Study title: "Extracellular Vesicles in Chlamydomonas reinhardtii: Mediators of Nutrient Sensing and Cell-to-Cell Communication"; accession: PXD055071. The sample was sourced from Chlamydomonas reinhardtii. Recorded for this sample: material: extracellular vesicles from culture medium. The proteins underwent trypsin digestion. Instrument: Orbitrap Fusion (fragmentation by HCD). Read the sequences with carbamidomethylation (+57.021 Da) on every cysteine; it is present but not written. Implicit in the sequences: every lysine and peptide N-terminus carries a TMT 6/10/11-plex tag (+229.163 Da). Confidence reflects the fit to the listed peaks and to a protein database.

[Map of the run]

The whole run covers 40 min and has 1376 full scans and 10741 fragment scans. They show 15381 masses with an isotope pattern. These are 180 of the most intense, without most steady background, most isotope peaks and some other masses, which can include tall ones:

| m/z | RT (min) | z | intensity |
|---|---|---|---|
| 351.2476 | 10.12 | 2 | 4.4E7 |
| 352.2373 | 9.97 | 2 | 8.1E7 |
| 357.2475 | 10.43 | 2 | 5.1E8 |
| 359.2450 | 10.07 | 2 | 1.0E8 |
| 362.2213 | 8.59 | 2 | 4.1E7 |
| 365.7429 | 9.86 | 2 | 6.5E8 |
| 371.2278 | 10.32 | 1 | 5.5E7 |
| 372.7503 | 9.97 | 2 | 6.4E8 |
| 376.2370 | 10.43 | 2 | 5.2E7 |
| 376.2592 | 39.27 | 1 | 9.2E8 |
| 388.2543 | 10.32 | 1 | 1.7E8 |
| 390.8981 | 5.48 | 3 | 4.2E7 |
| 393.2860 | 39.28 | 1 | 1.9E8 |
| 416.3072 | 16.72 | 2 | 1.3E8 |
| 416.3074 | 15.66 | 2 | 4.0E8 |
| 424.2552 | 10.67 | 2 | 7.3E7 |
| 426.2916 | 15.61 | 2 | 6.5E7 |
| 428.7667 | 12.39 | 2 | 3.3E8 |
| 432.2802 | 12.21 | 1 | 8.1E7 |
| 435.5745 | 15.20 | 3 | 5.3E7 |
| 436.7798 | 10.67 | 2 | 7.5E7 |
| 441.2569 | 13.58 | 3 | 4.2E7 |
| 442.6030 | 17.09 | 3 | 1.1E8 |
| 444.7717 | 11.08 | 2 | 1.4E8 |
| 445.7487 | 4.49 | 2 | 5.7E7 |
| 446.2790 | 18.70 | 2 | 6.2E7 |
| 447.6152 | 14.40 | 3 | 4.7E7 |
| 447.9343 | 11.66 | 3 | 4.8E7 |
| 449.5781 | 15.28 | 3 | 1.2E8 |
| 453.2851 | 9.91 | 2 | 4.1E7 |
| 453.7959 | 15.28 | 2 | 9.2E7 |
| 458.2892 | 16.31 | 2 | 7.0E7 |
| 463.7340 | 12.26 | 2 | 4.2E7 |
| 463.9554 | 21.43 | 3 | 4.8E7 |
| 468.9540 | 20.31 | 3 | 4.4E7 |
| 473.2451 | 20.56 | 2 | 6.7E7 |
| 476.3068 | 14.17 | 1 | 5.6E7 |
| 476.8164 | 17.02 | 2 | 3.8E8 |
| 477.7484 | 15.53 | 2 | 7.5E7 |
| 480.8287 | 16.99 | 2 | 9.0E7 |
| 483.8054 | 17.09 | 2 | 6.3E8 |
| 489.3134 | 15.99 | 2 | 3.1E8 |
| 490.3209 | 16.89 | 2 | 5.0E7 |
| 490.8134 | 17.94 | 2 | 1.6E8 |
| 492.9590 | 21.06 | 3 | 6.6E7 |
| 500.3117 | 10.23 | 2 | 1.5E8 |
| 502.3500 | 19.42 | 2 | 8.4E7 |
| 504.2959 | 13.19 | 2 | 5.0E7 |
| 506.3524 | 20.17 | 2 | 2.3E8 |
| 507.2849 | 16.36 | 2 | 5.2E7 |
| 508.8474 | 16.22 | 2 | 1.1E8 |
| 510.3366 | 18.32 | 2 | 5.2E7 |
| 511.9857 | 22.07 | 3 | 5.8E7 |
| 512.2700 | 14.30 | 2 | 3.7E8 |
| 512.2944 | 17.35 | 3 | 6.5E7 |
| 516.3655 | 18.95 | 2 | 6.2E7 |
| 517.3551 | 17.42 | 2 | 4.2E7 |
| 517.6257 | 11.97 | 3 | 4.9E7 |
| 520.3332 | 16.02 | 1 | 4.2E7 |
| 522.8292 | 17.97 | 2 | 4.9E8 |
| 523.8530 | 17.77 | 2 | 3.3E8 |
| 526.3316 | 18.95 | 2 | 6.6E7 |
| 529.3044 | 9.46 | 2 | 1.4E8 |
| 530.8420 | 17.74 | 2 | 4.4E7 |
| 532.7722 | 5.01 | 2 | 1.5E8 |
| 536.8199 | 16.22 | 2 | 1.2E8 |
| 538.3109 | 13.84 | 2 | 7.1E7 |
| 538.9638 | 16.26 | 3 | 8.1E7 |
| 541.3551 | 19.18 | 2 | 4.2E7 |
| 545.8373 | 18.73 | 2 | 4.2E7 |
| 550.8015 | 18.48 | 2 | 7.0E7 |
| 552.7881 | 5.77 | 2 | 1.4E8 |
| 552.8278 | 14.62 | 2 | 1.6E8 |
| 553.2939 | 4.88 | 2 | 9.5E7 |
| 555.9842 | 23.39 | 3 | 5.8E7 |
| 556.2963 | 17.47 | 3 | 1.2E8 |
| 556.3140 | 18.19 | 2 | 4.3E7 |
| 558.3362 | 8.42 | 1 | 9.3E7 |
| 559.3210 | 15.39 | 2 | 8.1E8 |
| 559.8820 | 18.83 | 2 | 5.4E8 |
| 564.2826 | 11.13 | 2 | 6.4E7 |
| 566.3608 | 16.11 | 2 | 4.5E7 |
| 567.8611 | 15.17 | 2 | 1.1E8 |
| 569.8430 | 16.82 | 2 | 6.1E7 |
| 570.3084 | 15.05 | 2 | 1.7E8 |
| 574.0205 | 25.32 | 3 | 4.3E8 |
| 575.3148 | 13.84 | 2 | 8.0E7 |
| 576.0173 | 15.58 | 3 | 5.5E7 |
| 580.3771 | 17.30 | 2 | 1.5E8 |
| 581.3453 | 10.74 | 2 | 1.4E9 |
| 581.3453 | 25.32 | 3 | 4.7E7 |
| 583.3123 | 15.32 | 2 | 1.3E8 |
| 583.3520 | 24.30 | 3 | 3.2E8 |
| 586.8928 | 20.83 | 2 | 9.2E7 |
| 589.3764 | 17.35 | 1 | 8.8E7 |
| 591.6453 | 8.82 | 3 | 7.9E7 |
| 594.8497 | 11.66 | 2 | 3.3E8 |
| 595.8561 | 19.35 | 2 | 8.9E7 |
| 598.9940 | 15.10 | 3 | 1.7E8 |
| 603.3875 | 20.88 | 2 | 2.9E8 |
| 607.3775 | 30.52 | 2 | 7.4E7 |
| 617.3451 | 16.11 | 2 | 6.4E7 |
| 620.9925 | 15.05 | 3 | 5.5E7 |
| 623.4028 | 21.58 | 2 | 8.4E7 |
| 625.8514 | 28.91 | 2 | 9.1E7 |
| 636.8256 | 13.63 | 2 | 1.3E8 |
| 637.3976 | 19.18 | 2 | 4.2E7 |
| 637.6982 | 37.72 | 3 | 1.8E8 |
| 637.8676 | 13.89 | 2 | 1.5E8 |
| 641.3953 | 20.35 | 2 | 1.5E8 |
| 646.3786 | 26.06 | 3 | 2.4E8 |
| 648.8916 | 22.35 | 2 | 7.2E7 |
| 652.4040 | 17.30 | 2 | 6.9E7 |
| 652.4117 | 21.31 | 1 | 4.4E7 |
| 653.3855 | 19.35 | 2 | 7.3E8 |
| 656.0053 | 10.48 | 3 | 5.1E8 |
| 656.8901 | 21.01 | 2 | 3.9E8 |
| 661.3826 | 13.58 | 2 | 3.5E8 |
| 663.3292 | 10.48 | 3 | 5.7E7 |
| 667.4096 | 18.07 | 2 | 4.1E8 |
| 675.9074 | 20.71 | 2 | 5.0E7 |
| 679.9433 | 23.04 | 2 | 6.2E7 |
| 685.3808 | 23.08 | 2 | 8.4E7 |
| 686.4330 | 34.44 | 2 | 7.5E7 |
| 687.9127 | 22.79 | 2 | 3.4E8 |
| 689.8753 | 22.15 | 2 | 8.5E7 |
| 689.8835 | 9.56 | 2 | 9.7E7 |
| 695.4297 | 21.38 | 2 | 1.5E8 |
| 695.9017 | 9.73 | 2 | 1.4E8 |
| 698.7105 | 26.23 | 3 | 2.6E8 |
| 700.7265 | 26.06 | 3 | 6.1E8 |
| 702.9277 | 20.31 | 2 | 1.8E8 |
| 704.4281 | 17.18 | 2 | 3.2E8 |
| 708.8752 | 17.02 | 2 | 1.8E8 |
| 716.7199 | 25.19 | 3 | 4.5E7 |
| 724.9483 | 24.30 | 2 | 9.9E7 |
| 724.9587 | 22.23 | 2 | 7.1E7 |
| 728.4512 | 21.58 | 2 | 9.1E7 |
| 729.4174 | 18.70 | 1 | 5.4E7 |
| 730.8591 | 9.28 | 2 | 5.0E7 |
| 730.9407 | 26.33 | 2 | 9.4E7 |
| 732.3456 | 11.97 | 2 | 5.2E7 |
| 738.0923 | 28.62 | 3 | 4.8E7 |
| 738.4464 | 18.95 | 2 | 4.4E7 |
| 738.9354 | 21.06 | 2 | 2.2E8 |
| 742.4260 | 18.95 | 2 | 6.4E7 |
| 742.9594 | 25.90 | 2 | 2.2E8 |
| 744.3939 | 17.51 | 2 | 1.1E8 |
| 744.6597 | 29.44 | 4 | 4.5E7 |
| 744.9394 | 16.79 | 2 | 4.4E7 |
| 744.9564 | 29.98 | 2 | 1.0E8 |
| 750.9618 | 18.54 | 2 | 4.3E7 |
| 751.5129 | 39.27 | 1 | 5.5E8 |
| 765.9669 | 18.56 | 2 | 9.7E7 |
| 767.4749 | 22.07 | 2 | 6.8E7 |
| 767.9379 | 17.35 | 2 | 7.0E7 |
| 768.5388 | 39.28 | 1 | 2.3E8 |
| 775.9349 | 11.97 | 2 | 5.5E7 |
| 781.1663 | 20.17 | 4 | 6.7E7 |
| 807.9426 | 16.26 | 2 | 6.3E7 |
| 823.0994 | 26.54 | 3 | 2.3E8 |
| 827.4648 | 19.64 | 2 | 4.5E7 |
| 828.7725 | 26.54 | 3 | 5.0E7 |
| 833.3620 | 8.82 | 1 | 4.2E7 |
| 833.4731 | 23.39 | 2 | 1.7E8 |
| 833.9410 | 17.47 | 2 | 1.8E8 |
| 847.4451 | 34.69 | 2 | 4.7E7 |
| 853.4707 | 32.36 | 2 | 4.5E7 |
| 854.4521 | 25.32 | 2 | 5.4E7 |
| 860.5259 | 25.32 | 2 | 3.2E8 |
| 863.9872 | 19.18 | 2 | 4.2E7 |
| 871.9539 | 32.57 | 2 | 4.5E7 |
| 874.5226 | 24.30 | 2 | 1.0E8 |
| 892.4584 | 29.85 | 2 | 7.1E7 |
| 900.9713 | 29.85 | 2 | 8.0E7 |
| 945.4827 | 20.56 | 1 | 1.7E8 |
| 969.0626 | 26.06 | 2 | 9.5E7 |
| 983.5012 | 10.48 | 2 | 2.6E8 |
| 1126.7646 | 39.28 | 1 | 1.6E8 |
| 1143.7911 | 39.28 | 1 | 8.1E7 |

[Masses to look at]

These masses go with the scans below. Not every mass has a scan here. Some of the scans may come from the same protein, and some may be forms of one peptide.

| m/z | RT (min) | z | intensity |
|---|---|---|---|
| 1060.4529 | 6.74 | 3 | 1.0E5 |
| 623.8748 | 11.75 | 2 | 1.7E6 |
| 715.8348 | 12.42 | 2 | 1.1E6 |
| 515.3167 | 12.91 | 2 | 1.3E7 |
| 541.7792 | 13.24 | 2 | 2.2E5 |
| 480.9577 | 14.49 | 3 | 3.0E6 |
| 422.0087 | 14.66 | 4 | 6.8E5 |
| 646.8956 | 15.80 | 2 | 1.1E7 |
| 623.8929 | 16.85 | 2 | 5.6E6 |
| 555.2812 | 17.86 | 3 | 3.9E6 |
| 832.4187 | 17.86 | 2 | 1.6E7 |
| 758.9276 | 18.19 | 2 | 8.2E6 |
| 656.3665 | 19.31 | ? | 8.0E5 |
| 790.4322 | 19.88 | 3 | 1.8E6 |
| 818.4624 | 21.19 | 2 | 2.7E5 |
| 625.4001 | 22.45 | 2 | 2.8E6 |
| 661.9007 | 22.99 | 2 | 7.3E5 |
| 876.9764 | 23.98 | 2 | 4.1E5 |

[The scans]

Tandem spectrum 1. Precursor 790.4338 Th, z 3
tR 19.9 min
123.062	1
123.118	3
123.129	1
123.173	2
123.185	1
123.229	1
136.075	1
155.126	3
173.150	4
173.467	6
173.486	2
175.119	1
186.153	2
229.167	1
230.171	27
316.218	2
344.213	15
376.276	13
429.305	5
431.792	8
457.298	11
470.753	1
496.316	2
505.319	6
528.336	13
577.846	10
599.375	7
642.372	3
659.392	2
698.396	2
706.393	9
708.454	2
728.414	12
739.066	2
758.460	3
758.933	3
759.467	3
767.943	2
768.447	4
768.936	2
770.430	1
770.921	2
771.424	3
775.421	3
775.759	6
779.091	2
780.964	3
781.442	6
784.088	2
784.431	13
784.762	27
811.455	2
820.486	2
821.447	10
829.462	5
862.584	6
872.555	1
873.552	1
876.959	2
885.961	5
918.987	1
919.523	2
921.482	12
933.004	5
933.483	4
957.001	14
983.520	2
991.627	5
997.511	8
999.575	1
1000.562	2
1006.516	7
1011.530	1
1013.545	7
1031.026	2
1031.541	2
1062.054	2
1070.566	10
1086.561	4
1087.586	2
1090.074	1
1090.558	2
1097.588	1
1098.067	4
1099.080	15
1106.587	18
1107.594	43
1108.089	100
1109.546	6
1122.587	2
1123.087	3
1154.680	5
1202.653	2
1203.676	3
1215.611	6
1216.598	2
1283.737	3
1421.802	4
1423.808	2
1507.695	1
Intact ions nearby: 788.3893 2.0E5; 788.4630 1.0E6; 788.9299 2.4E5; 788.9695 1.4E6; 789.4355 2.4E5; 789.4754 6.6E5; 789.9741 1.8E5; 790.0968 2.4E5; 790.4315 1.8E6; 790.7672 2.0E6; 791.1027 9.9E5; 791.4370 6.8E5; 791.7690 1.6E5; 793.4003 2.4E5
Peptide matches:
  NLAAETEQEYEKEK | 0.99
Assigned peaks: 136.075 imm(Y) | 230.171 tag ion | 316.218 a(1)+ | 344.213 b(1)+ | 376.276 y(1)+ | 429.305 a(2)+ | 431.792 y(3)++ | 457.298 b(2)+ | 496.316 y(4)++ | 505.319 y(2)+ | 528.336 b(3)+ | 577.846 y(5)++ | 599.375 b(4)+ | 642.372 y(6)++ | 706.393 y(7)++ | 728.414 b(5)+ | 770.921 y(8)++ | 771.424 y(8)++ isotope | 784.431 precursor-H2O+++ | 784.762 precursor-NH3+++ | 811.455 b(6)-H2O+ | 821.447 y(9)++ | 829.462 b(6)+ | 862.584 y(3)+ | 876.959 y(10)-H2O++ | 885.961 y(10)++ | 921.482 y(11)++ | 933.004 b(12)++ | 957.001 y(12)++ | 991.627 y(4)+ | 997.511 b(13)++ | 1013.545 y(13)++ | 1086.561 b(8)+ | 1154.680 y(5)+ | 1215.611 b(9)+ | 1283.737 y(6)+ | 1507.695 b(11)+

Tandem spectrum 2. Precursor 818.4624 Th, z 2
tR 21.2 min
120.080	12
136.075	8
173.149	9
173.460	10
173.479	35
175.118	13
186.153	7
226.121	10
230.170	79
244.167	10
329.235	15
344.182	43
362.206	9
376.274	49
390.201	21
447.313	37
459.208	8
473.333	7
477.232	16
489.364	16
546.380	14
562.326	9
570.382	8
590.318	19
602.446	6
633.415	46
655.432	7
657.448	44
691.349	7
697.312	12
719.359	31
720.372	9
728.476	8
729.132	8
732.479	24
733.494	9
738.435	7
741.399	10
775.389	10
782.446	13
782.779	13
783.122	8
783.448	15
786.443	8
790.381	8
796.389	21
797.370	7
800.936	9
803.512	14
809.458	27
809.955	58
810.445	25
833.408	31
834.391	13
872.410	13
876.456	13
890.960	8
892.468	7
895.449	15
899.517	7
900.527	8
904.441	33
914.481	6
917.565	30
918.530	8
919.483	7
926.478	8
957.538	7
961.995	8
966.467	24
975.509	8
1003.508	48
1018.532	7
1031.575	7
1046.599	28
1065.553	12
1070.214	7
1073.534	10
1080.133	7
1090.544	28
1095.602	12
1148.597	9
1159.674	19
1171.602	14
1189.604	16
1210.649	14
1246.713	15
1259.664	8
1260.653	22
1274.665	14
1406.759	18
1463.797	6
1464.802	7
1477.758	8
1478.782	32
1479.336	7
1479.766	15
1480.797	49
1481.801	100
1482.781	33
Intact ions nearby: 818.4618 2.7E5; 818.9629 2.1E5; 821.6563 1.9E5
Peptide matches:
  CSLENAVSVAK | 0.99
Assigned peaks: 230.170 tag ion | 362.206 a(1)+ | 376.274 y(1)+ | 390.201 b(1)+ | 447.313 y(2)+ | 477.232 b(2)+ | 546.380 y(3)+ | 562.326 a(3)+ | 590.318 b(3)+ | 633.415 y(4)+ | 719.359 b(4)+ | 732.479 y(5)+ | 803.512 y(6)+ | 809.458 precursor-H2O++ | 809.955 precursor-NH3++ | 833.408 b(5)+ | 900.527 y(7)-NH3+ | 904.441 b(6)+ | 917.565 y(7)+ | 975.509 a(7)+ | 1003.508 b(7)+ | 1046.599 y(8)+ | 1090.544 b(8)+ | 1159.674 y(9)+ | 1171.602 b(9)-H2O+ | 1189.604 b(9)+ | 1246.713 y(10)+ | 1260.653 b(10)+

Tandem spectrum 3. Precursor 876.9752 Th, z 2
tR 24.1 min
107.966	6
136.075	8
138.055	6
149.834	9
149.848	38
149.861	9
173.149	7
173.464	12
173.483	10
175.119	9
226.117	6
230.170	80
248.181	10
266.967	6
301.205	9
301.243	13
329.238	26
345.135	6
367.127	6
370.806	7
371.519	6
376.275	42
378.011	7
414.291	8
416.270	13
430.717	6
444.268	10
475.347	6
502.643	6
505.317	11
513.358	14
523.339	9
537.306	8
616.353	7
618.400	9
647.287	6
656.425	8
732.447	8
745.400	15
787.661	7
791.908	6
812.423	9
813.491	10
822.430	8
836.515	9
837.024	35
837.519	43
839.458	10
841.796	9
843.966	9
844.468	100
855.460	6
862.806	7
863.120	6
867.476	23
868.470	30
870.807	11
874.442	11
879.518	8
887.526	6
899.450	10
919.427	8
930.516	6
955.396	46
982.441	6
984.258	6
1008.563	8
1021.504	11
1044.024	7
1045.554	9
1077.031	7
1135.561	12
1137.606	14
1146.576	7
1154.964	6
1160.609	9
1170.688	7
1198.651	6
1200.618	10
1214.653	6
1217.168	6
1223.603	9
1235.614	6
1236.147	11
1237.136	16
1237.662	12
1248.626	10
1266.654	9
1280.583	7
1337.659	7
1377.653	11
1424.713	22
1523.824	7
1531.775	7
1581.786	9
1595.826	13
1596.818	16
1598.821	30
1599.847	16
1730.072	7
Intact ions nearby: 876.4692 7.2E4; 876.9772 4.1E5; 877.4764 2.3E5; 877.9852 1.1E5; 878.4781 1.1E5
Peptide matches:
  VSAEEEFNLEK | 0.99
Assigned peaks: 230.170 tag ion | 301.243 a(1)+ | 329.238 b(1)+ | 376.275 y(1)+ | 416.270 b(2)+ | 505.317 y(2)+ | 616.353 b(4)+ | 618.400 y(3)+ | 732.447 y(4)+ | 745.400 b(5)+ | 868.470 precursor-NH3++ | 874.442 b(6)+ | 879.518 y(5)+ | 1008.563 y(6)+ | 1021.504 b(7)+ | 1135.561 b(8)+ | 1137.606 y(7)+ | 1248.626 b(9)+ | 1266.654 y(8)+ | 1337.659 y(9)+ | 1377.653 b(10)+ | 1424.713 y(10)+

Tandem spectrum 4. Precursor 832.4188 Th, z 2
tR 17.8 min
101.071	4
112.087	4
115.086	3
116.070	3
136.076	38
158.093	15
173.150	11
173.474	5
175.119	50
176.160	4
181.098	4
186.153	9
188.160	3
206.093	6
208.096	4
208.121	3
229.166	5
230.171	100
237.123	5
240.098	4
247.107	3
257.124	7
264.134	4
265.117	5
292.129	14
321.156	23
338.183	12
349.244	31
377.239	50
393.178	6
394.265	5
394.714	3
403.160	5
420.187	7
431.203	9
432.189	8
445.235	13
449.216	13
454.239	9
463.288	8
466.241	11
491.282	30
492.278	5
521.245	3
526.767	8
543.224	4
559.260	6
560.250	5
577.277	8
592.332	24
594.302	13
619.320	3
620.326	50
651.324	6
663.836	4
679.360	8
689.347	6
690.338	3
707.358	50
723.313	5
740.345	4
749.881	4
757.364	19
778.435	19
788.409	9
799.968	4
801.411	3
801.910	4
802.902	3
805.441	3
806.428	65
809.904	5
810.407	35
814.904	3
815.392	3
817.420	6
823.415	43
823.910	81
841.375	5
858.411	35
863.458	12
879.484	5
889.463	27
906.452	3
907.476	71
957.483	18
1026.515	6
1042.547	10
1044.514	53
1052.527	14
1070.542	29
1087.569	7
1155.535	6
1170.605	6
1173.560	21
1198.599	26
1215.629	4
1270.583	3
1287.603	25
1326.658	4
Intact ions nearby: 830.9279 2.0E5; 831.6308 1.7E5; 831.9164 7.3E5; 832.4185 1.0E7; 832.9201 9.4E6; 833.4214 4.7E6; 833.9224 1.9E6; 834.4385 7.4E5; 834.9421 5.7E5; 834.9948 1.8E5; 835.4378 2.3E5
Peptide matches:
  FNESVTYQQYR | 0.99
Assigned peaks: 101.071 imm(Q) | 112.087 imm(R-NH3) | 136.076 imm(Y) | 158.093 y(1)-NH3+ | 175.119 y(1)+ | 230.171 tag ion | 237.123 int TY-CO | 247.107 int TY-H2O | 257.124 int QQ | 264.134 int YQ-CO | 265.117 int TY | 292.129 int YQ | 321.156 y(2)-NH3+ | 338.183 y(2)+ | 349.244 a(1)+ | 377.239 b(1)+ | 393.178 int TYQ | 420.187 int YQQ | 449.216 y(3)-NH3+ | 463.288 a(2)+ | 466.241 y(3)+ | 491.282 b(2)+ | 577.277 y(4)-NH3+ | 592.332 a(3)+ | 594.302 y(4)+ | 620.326 b(3)+ | 679.360 a(4)+ | 689.347 b(4)-H2O+ | 690.338 b(4)-NH3+ | 707.358 b(4)+ | 740.345 y(5)-NH3+ | 757.364 y(5)+ | 778.435 a(5)+ | 788.409 b(5)-H2O+ | 806.428 b(5)+ | 823.415 precursor-H2O++ | 823.910 precursor-NH3++ | 858.411 y(6)+ | 879.484 a(6)+ | 889.463 b(6)-H2O+ | 907.476 b(6)+ | 957.483 y(7)+ | 1042.547 a(7)+ | 1044.514 y(8)+ | 1052.527 b(7)-H2O+ | 1070.542 b(7)+ | 1170.605 a(8)+ | 1173.560 y(9)+ | 1198.599 b(8)+ | 1270.583 y(10)-NH3+ | 1287.603 y(10)+ | 1326.658 b(9)+

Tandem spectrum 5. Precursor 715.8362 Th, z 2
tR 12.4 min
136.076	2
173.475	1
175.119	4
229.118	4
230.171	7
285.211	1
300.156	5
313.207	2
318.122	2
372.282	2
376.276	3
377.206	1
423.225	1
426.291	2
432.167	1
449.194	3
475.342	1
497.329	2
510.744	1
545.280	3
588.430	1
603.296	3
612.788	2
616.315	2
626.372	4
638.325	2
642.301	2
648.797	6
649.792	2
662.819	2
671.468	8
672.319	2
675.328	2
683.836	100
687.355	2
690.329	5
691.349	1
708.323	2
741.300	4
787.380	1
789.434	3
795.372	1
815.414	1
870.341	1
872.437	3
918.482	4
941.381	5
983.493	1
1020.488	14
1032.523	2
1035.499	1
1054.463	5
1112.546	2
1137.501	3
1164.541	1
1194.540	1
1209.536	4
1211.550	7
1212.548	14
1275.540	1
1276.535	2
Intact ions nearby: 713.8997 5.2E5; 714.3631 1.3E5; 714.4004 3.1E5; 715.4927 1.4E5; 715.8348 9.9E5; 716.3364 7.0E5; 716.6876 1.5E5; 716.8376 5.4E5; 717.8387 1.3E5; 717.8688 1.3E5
Peptide matches:
  M(ox)LAEYENCR | 0.90
Assigned peaks: 136.076 imm(Y) | 175.119 y(1)+ | 230.171 tag ion | 318.122 y(2)-NH3+ | 377.206 b(1)+ | 426.291 b(2)-CH4SO+ | 432.167 y(3)-NH3+ | 449.194 y(3)+ | 497.329 b(3)-CH4SO+ | 626.372 b(4)-CH4SO+ | 683.836 precursor-CH4SO++ | 741.300 y(5)+ | 789.434 b(5)-CH4SO+ | 870.341 y(6)+ | 918.482 b(6)-CH4SO+ | 941.381 y(7)+ | 1032.523 b(7)-CH4SO+ | 1054.463 y(8)+

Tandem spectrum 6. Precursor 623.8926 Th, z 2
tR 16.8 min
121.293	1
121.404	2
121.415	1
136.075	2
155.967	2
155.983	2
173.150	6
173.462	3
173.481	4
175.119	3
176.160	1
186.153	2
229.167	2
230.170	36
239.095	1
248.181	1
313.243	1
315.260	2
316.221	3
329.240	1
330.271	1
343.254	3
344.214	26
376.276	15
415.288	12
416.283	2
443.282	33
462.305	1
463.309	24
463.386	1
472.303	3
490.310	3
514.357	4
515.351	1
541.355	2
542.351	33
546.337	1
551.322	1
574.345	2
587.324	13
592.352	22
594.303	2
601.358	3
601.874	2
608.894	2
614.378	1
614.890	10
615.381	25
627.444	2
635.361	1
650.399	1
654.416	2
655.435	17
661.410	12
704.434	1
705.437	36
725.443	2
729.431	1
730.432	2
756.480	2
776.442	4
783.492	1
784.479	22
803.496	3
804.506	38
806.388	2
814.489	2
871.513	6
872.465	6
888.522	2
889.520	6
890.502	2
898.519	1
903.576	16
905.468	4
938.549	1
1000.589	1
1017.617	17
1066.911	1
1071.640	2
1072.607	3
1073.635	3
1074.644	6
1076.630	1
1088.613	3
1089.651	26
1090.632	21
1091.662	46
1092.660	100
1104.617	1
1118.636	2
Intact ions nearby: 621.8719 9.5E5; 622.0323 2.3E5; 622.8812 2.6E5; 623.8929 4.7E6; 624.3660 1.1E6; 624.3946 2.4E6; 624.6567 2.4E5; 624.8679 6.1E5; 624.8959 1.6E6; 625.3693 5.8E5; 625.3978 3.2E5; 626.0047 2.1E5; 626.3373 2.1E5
Peptide matches:
  NVVLESK | 0.99
Assigned peaks: 230.170 tag ion | 316.221 a(1)+ | 344.214 b(1)+ | 376.276 y(1)+ | 415.288 a(2)+ | 443.282 b(2)+ | 463.309 y(2)+ | 514.357 a(3)+ | 542.351 b(3)+ | 574.345 y(3)-H2O+ | 592.352 y(3)+ | 614.890 precursor-H2O++ | 615.381 precursor-NH3++ | 627.444 a(4)+ | 655.435 b(4)+ | 705.437 y(4)+ | 756.480 a(5)+ | 784.479 b(5)+ | 804.506 y(5)+ | 871.513 b(6)+ | 903.576 y(6)+

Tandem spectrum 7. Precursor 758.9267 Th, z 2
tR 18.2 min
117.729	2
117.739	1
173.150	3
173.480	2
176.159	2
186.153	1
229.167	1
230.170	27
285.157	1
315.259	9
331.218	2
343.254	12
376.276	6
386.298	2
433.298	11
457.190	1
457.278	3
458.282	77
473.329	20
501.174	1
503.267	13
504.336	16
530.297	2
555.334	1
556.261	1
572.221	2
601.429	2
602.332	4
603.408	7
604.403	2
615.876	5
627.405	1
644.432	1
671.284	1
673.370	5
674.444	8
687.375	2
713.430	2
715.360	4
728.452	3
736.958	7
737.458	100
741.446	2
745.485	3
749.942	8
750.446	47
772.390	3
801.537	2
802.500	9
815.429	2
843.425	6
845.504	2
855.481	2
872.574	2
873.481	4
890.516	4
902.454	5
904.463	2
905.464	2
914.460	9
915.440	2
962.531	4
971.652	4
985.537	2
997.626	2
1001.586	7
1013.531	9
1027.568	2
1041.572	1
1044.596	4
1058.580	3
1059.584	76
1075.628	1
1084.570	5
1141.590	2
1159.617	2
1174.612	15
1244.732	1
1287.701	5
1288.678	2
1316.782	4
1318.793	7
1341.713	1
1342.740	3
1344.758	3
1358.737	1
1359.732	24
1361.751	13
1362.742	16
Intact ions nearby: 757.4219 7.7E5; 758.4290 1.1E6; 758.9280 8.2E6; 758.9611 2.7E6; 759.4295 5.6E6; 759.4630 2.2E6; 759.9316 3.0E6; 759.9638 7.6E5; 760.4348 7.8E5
Peptide matches:
  IDPCGAAVAGK | 0.90
Assigned peaks: 230.170 tag ion | 315.259 a(1)+ | 343.254 b(1)+ | 376.276 y(1)+ | 433.298 y(2)+ | 457.190 int PCGAA | 458.282 b(2)+ | 504.336 y(3)+ | 530.297 y(9)++ | 555.334 b(3)+ | 603.408 y(4)+ | 674.444 y(5)+ | 687.375 a(4)+ | 715.360 b(4)+ | 728.452 y(6)-NH3+ | 745.485 y(6)+ | 772.390 b(5)+ | 802.500 y(7)+ | 815.429 a(6)+ | 843.425 b(6)+ | 914.460 b(7)+ | 962.531 y(8)+ | 985.537 a(8)+ | 1013.531 b(8)+ | 1059.584 y(9)+ | 1084.570 b(9)+ | 1141.590 b(10)+ | 1174.612 y(10)+

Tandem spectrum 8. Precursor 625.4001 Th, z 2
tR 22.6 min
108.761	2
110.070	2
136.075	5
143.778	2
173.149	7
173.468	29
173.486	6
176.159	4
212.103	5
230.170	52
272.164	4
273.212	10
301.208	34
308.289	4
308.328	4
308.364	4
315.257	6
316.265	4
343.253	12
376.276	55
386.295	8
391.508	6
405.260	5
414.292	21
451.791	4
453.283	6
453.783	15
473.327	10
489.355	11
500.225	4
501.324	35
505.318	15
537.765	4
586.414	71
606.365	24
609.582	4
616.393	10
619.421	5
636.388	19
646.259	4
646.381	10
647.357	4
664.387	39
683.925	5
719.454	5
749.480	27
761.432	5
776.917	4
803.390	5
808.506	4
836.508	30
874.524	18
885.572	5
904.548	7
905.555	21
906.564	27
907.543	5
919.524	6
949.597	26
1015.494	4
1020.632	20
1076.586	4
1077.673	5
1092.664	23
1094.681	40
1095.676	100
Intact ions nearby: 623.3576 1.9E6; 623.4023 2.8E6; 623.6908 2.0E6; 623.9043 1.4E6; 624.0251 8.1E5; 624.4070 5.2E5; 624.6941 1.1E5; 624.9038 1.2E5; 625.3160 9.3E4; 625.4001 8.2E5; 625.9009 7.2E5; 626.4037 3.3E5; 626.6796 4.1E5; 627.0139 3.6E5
Peptide matches:
  ALSYPIK | 0.99
Assigned peaks: 136.075 imm(Y) | 230.170 tag ion | 273.212 a(1)+ | 301.208 b(1)+ | 376.276 y(1)+ | 386.295 a(2)+ | 414.292 b(2)+ | 473.327 a(3)+ | 489.355 y(2)+ | 501.324 b(3)+ | 586.414 y(3)+ | 616.393 precursor-H2O++ | 636.388 a(4)+ | 646.381 b(4)-H2O+ | 664.387 b(4)+ | 749.480 y(4)+ | 836.508 y(5)+ | 874.524 b(6)+ | 949.597 y(6)+

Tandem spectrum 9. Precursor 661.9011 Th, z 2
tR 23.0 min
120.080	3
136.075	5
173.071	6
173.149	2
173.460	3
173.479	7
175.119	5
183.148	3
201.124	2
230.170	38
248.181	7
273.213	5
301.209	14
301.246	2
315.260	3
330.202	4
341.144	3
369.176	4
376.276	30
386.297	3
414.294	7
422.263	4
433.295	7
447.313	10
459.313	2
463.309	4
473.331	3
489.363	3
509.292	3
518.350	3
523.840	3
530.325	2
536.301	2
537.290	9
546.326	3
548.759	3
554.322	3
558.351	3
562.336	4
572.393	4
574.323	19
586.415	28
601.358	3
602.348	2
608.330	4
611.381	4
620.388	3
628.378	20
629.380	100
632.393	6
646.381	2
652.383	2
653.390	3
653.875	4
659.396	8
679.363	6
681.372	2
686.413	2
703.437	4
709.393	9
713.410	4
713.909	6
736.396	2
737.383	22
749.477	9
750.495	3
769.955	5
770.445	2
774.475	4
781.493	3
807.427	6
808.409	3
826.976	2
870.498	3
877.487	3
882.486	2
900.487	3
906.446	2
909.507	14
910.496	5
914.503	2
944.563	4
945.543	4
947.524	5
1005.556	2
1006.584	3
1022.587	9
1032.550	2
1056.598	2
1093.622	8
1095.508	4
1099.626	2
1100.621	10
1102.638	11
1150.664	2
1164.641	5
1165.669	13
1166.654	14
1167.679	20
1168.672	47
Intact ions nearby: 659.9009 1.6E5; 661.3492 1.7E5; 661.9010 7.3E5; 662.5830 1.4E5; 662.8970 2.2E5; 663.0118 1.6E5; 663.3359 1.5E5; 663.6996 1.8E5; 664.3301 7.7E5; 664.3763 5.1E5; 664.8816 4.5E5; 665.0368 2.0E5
Peptide matches:
  ALCYPIK | 0.99
Assigned peaks: 136.075 imm(Y) | 230.170 tag ion | 273.213 a(1)+ | 301.209 b(1)+ | 376.276 y(1)+ | 386.297 a(2)+ | 414.294 b(2)+ | 489.363 y(2)+ | 546.326 a(3)+ | 574.323 b(3)+ | 586.415 y(3)+ | 653.390 precursor-NH3++ | 709.393 a(4)+ | 737.383 b(4)+ | 749.477 y(4)+ | 909.507 y(5)+ | 947.524 b(6)+ | 1005.556 y(6)-NH3+ | 1022.587 y(6)+

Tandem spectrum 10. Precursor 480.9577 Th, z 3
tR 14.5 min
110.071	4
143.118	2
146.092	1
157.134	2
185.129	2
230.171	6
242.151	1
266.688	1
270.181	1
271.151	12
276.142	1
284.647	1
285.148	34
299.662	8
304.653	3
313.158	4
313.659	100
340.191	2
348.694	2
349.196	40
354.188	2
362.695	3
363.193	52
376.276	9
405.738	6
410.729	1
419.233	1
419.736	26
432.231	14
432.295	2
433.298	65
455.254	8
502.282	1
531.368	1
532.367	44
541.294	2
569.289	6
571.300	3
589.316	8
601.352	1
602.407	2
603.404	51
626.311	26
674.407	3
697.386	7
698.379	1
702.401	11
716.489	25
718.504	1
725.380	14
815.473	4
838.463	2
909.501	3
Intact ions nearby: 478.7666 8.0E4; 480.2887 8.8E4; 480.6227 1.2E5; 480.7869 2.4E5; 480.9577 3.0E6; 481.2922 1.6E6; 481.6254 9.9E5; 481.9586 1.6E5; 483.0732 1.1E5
Peptide matches:
  SDHGVLAVGK | 0.99
Assigned peaks: 110.071 imm(H) | 157.134 int LA-CO | 185.129 int LA | 230.171 tag ion | 266.688 y(3)++ | 270.181 int GVL | 276.142 b(3)-H2O++ | 285.148 b(3)++ | 304.653 b(4)-H2O++ | 313.659 b(4)++ | 354.188 b(5)-H2O++ | 363.193 b(5)++ | 376.276 y(1)+ | 410.729 b(6)-H2O++ | 419.736 b(6)++ | 432.231 b(2)+ | 433.298 y(2)+ | 455.254 b(7)++ | 532.367 y(3)+ | 541.294 a(3)+ | 569.289 b(3)+ | 603.404 y(4)+ | 626.311 b(4)+ | 697.386 a(5)+ | 716.489 y(5)+ | 725.380 b(5)+ | 838.463 b(6)+ | 909.501 b(7)+

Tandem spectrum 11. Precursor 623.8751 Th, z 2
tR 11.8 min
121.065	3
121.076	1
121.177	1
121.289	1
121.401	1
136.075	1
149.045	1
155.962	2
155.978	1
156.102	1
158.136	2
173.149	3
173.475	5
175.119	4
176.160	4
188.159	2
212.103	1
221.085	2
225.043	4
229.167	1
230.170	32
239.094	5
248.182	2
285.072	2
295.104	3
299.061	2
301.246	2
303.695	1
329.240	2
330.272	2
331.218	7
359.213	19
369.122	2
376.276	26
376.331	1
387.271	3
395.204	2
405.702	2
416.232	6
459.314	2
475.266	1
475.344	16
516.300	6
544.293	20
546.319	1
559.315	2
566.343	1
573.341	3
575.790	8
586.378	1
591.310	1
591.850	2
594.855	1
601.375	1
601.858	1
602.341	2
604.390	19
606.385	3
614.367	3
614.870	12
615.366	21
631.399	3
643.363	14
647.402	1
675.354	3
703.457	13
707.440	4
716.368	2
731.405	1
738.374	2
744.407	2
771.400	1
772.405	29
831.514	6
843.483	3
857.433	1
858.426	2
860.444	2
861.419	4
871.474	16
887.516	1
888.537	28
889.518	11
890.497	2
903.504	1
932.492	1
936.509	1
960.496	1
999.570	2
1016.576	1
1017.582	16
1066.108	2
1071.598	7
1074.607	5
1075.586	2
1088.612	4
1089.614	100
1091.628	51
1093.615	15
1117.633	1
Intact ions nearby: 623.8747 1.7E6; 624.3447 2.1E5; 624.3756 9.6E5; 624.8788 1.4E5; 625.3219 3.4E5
Peptide matches:
  EGQVEVK | 0.90
Assigned peaks: 230.170 tag ion | 331.218 a(1)+ | 359.213 b(1)+ | 376.276 y(1)+ | 416.232 b(2)+ | 475.344 y(2)+ | 516.300 a(3)+ | 544.293 b(3)+ | 586.378 y(3)-H2O+ | 604.390 y(3)+ | 614.870 precursor-H2O++ | 615.366 precursor-NH3++ | 643.363 b(4)+ | 703.457 y(4)+ | 744.407 a(5)+ | 772.405 b(5)+ | 831.514 y(5)+ | 843.483 a(6)+ | 871.474 b(6)+ | 888.537 y(6)+

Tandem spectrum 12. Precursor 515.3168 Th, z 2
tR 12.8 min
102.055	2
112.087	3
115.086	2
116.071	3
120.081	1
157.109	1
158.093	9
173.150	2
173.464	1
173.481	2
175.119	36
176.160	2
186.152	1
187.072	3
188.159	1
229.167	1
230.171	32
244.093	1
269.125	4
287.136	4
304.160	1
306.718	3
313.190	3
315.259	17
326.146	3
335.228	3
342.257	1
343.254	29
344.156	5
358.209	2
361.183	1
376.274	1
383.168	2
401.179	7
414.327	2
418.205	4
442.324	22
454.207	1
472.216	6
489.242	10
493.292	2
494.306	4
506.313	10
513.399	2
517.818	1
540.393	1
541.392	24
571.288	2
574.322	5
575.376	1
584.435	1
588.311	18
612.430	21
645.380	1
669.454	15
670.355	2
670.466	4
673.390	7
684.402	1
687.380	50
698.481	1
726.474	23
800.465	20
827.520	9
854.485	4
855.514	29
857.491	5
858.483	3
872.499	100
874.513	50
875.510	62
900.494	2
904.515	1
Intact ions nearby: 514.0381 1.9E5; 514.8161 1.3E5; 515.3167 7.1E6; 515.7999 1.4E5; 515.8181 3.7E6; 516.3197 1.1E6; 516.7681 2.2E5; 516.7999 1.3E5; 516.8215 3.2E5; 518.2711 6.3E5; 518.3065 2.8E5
Peptide matches:
  IVVAGGER | 0.99
Assigned peaks: 102.055 imm(E) | 112.087 imm(R-NH3) | 157.109 y(1)-H2O+ | 158.093 y(1)-NH3+ | 175.119 y(1)+ | 187.072 int GE | 230.171 tag ion | 244.093 int GGE | 287.136 y(2)-NH3+ | 304.160 y(2)+ | 315.259 a(1)+ | 343.254 b(1)+ | 344.156 y(3)-NH3+ | 361.183 y(3)+ | 401.179 y(4)-NH3+ | 414.327 a(2)+ | 418.205 y(4)+ | 442.324 b(2)+ | 472.216 y(5)-NH3+ | 489.242 y(5)+ | 506.313 precursor-H2O++ | 513.399 a(3)+ | 541.392 b(3)+ | 571.288 y(6)-NH3+ | 584.435 a(4)+ | 588.311 y(6)+ | 612.430 b(4)+ | 669.454 b(5)+ | 670.355 y(7)-NH3+ | 687.380 y(7)+ | 698.481 a(6)+ | 726.474 b(6)+ | 827.520 a(7)+ | 855.514 b(7)+

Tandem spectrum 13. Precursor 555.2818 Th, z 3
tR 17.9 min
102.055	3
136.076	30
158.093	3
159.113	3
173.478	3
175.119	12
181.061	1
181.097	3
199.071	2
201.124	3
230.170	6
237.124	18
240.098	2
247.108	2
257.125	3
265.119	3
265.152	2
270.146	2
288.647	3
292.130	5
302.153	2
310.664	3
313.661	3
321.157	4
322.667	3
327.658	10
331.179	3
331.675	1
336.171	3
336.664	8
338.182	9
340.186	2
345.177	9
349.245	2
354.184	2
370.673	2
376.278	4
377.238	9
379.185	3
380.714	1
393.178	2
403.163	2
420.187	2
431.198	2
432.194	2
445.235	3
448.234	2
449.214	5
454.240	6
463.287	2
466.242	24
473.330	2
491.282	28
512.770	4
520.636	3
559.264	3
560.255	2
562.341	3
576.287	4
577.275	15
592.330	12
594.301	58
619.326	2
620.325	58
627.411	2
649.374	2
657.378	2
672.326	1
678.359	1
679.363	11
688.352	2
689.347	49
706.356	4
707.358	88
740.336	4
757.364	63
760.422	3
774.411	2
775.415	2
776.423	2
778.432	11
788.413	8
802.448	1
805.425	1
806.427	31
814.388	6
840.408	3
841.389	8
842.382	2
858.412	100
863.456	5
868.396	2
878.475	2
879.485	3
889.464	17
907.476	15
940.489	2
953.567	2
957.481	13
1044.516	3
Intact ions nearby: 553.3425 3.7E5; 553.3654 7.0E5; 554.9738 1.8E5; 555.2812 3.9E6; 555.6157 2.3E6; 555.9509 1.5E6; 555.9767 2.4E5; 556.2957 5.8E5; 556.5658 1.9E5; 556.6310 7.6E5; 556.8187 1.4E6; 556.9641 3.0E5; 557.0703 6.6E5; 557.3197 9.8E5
The same neutral mass as scan 4, in a different charge state and at about the same time. Recurring here: scan 4's y(1)+, y(2)+, y(3)+, y(4)+, y(5)+, y(6)+, y(7)+ and y(8)+.
Peptide matches:
  FNESVTYQQYR | 0.99
Assigned peaks: 102.055 imm(E) | 136.076 imm(Y) | 158.093 y(1)-NH3+ | 175.119 y(1)+ | 201.124 int VT | 230.170 tag ion | 237.124 int TY-CO | 247.108 int TY-H2O | 257.125 int QQ | 265.119 int TY | 292.130 int YQ | 321.157 y(2)-NH3+ | 338.182 y(2)+ | 349.245 a(1)+ | 370.673 y(5)-NH3++ | 377.238 b(1)+ | 379.185 y(5)++ | 393.178 int TYQ | 420.187 int YQQ | 448.234 y(3)-H2O+ | 449.214 y(3)-NH3+ | 463.287 a(2)+ | 466.242 y(3)+ | 491.282 b(2)+ | 576.287 y(4)-H2O+ | 577.275 y(4)-NH3+ | 592.330 a(3)+ | 594.301 y(4)+ | 620.325 b(3)+ | 679.363 a(4)+ | 689.347 b(4)-H2O+ | 707.358 b(4)+ | 740.336 y(5)-NH3+ | 757.364 y(5)+ | 778.432 a(5)+ | 788.413 b(5)-H2O+ | 806.427 b(5)+ | 840.408 y(6)-H2O+ | 841.389 y(6)-NH3+ | 858.412 y(6)+ | 879.485 a(6)+ | 889.464 b(6)-H2O+ | 907.476 b(6)+ | 957.481 y(7)+ | 1044.516 y(8)+

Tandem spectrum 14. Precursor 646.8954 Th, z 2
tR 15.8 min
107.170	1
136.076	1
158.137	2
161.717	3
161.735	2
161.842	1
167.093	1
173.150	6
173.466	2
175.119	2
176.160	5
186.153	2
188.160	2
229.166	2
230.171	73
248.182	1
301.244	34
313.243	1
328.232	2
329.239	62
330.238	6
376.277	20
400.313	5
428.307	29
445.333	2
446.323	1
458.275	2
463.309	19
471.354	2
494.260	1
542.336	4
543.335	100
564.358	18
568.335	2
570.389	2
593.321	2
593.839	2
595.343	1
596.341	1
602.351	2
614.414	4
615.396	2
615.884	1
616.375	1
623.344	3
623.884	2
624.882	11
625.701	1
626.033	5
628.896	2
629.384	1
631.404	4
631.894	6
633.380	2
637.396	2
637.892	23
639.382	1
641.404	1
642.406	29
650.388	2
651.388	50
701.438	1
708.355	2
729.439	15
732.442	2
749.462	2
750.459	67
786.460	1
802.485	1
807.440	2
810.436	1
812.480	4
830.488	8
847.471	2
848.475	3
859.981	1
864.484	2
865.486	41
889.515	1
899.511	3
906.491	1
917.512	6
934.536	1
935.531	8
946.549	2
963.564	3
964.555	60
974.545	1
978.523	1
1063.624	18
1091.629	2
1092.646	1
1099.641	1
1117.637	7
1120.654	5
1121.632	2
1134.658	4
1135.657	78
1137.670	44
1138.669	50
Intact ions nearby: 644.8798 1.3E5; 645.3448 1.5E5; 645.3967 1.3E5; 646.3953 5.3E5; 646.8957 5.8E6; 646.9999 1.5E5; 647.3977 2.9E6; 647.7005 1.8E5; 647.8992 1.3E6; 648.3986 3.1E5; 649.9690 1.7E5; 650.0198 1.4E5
Peptide matches:
  VVDVSTSK | 0.99
Assigned peaks: 230.171 tag ion | 301.244 a(1)+ | 329.239 b(1)+ | 376.277 y(1)+ | 400.313 a(2)+ | 428.307 b(2)+ | 463.309 y(2)+ | 543.335 b(3)+ | 564.358 y(3)+ | 633.380 y(4)-H2O+ | 637.892 precursor-H2O++ | 642.406 b(4)+ | 651.388 y(4)+ | 701.438 a(5)+ | 729.439 b(5)+ | 732.442 y(5)-H2O+ | 750.459 y(5)+ | 802.485 a(6)+ | 812.480 b(6)-H2O+ | 830.488 b(6)+ | 847.471 y(6)-H2O+ | 865.486 y(6)+ | 899.511 b(7)-H2O+ | 917.512 b(7)+ | 946.549 y(7)-H2O+ | 964.555 y(7)+

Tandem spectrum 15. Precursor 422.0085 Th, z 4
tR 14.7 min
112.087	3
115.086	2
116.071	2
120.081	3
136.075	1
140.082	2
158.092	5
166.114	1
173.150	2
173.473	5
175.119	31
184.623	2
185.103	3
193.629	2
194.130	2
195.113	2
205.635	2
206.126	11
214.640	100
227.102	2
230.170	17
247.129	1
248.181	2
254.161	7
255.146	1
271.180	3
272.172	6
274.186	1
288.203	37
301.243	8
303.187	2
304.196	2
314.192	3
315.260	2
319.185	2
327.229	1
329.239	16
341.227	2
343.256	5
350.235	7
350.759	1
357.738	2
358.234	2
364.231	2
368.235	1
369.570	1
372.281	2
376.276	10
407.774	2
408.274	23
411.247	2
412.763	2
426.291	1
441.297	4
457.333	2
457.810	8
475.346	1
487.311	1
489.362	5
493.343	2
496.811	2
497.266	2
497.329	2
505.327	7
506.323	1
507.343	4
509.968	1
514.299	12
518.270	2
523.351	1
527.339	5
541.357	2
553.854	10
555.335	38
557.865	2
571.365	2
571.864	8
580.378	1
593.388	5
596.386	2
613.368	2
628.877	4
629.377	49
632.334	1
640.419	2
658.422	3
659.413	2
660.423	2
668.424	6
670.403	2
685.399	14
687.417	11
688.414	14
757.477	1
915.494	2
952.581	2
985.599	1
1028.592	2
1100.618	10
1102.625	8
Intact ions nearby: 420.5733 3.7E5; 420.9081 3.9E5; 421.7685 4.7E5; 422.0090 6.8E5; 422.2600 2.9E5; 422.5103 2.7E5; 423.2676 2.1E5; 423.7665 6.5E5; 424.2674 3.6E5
Peptide matches:
  IKDVVEDPRR | 0.99
Assigned peaks: 112.087 imm(R-NH3) | 158.092 y(1)-NH3+ | 166.114 y(2)++ | 175.119 y(1)+ | 206.126 y(3)-NH3++ | 214.640 y(3)++ | 230.170 tag ion | 254.161 int PR | 314.192 y(2)-NH3+ | 315.260 a(1)+ | 343.256 b(1)+ | 350.759 b(2)++ | 408.274 b(3)++ | 411.247 y(3)-NH3+ | 457.810 b(4)++ | 507.343 b(5)++ | 571.864 b(6)++ | 629.377 b(7)++

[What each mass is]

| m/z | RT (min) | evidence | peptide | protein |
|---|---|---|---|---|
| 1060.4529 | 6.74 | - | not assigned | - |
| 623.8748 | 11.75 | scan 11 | EGQVEVK | Uncharacterized protein (A8IW47) |
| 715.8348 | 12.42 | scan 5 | M(ox)LAEYENCR | Uncharacterized protein (A8ITH8) |
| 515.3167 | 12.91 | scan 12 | IVVAGGER | Kelch repeat protein (A8IWE8) |
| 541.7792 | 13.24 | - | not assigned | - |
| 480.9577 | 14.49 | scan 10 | SDHGVLAVGK | Kelch repeat protein (A8IWE8) |
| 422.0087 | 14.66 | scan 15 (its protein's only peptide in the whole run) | IKDVVEDPRR | dihydrolipoyllysine-residue succinyltransferase (A8ITS8) (rests on one peptide) |
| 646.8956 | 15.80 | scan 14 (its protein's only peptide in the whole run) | VVDVSTSK | Eukaryotic translation initiation factor 5A (A8I297) (rests on one peptide) |
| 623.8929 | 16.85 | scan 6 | NVVLESK | Uncharacterized protein (A8ITH8) |
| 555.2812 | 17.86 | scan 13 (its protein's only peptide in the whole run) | FNESVTYQQYR | Uncharacterized protein (A0A2K3DP61) (rests on one peptide) |
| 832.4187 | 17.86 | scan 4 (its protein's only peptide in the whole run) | FNESVTYQQYR | Uncharacterized protein (A0A2K3DP61) (rests on one peptide) |
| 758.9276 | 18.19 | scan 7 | IDPCGAAVAGK | Kelch repeat protein (A8IWE8) |
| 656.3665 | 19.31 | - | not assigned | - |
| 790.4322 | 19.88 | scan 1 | NLAAETEQEYEKEK | Uncharacterized protein (A8ITH8) |
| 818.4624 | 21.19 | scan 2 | CSLENAVSVAK | Uncharacterized protein (A8ITH8) |
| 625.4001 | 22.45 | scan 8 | ALSYPIK | Uncharacterized protein (A8ITH8) |
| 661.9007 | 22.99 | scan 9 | ALCYPIK | a variant or close relative of Uncharacterized protein (A8ITH8) |
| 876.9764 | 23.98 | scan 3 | VSAEEEFNLEK | Uncharacterized protein (A8IW47) |

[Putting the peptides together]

- Scans 1, 2, 5, 6, 8 and 9: 6 peptides of Uncharacterized protein (CHLRE_07g339150v5, A8ITH8) or of its close relatives.
- Scans 3 and 11: 2 peptides of Uncharacterized protein (CHLRE_17g734500v5, A8IW47). These scans cover residues 30-40 and 59-65 of its 232 residues.
- Scans 7, 10 and 12: 3 peptides of Kelch repeat protein (CHLRE_03g192350v5, A8IWE8). These scans cover residues 108-117, 212-222 and 344-351 of its 455 residues.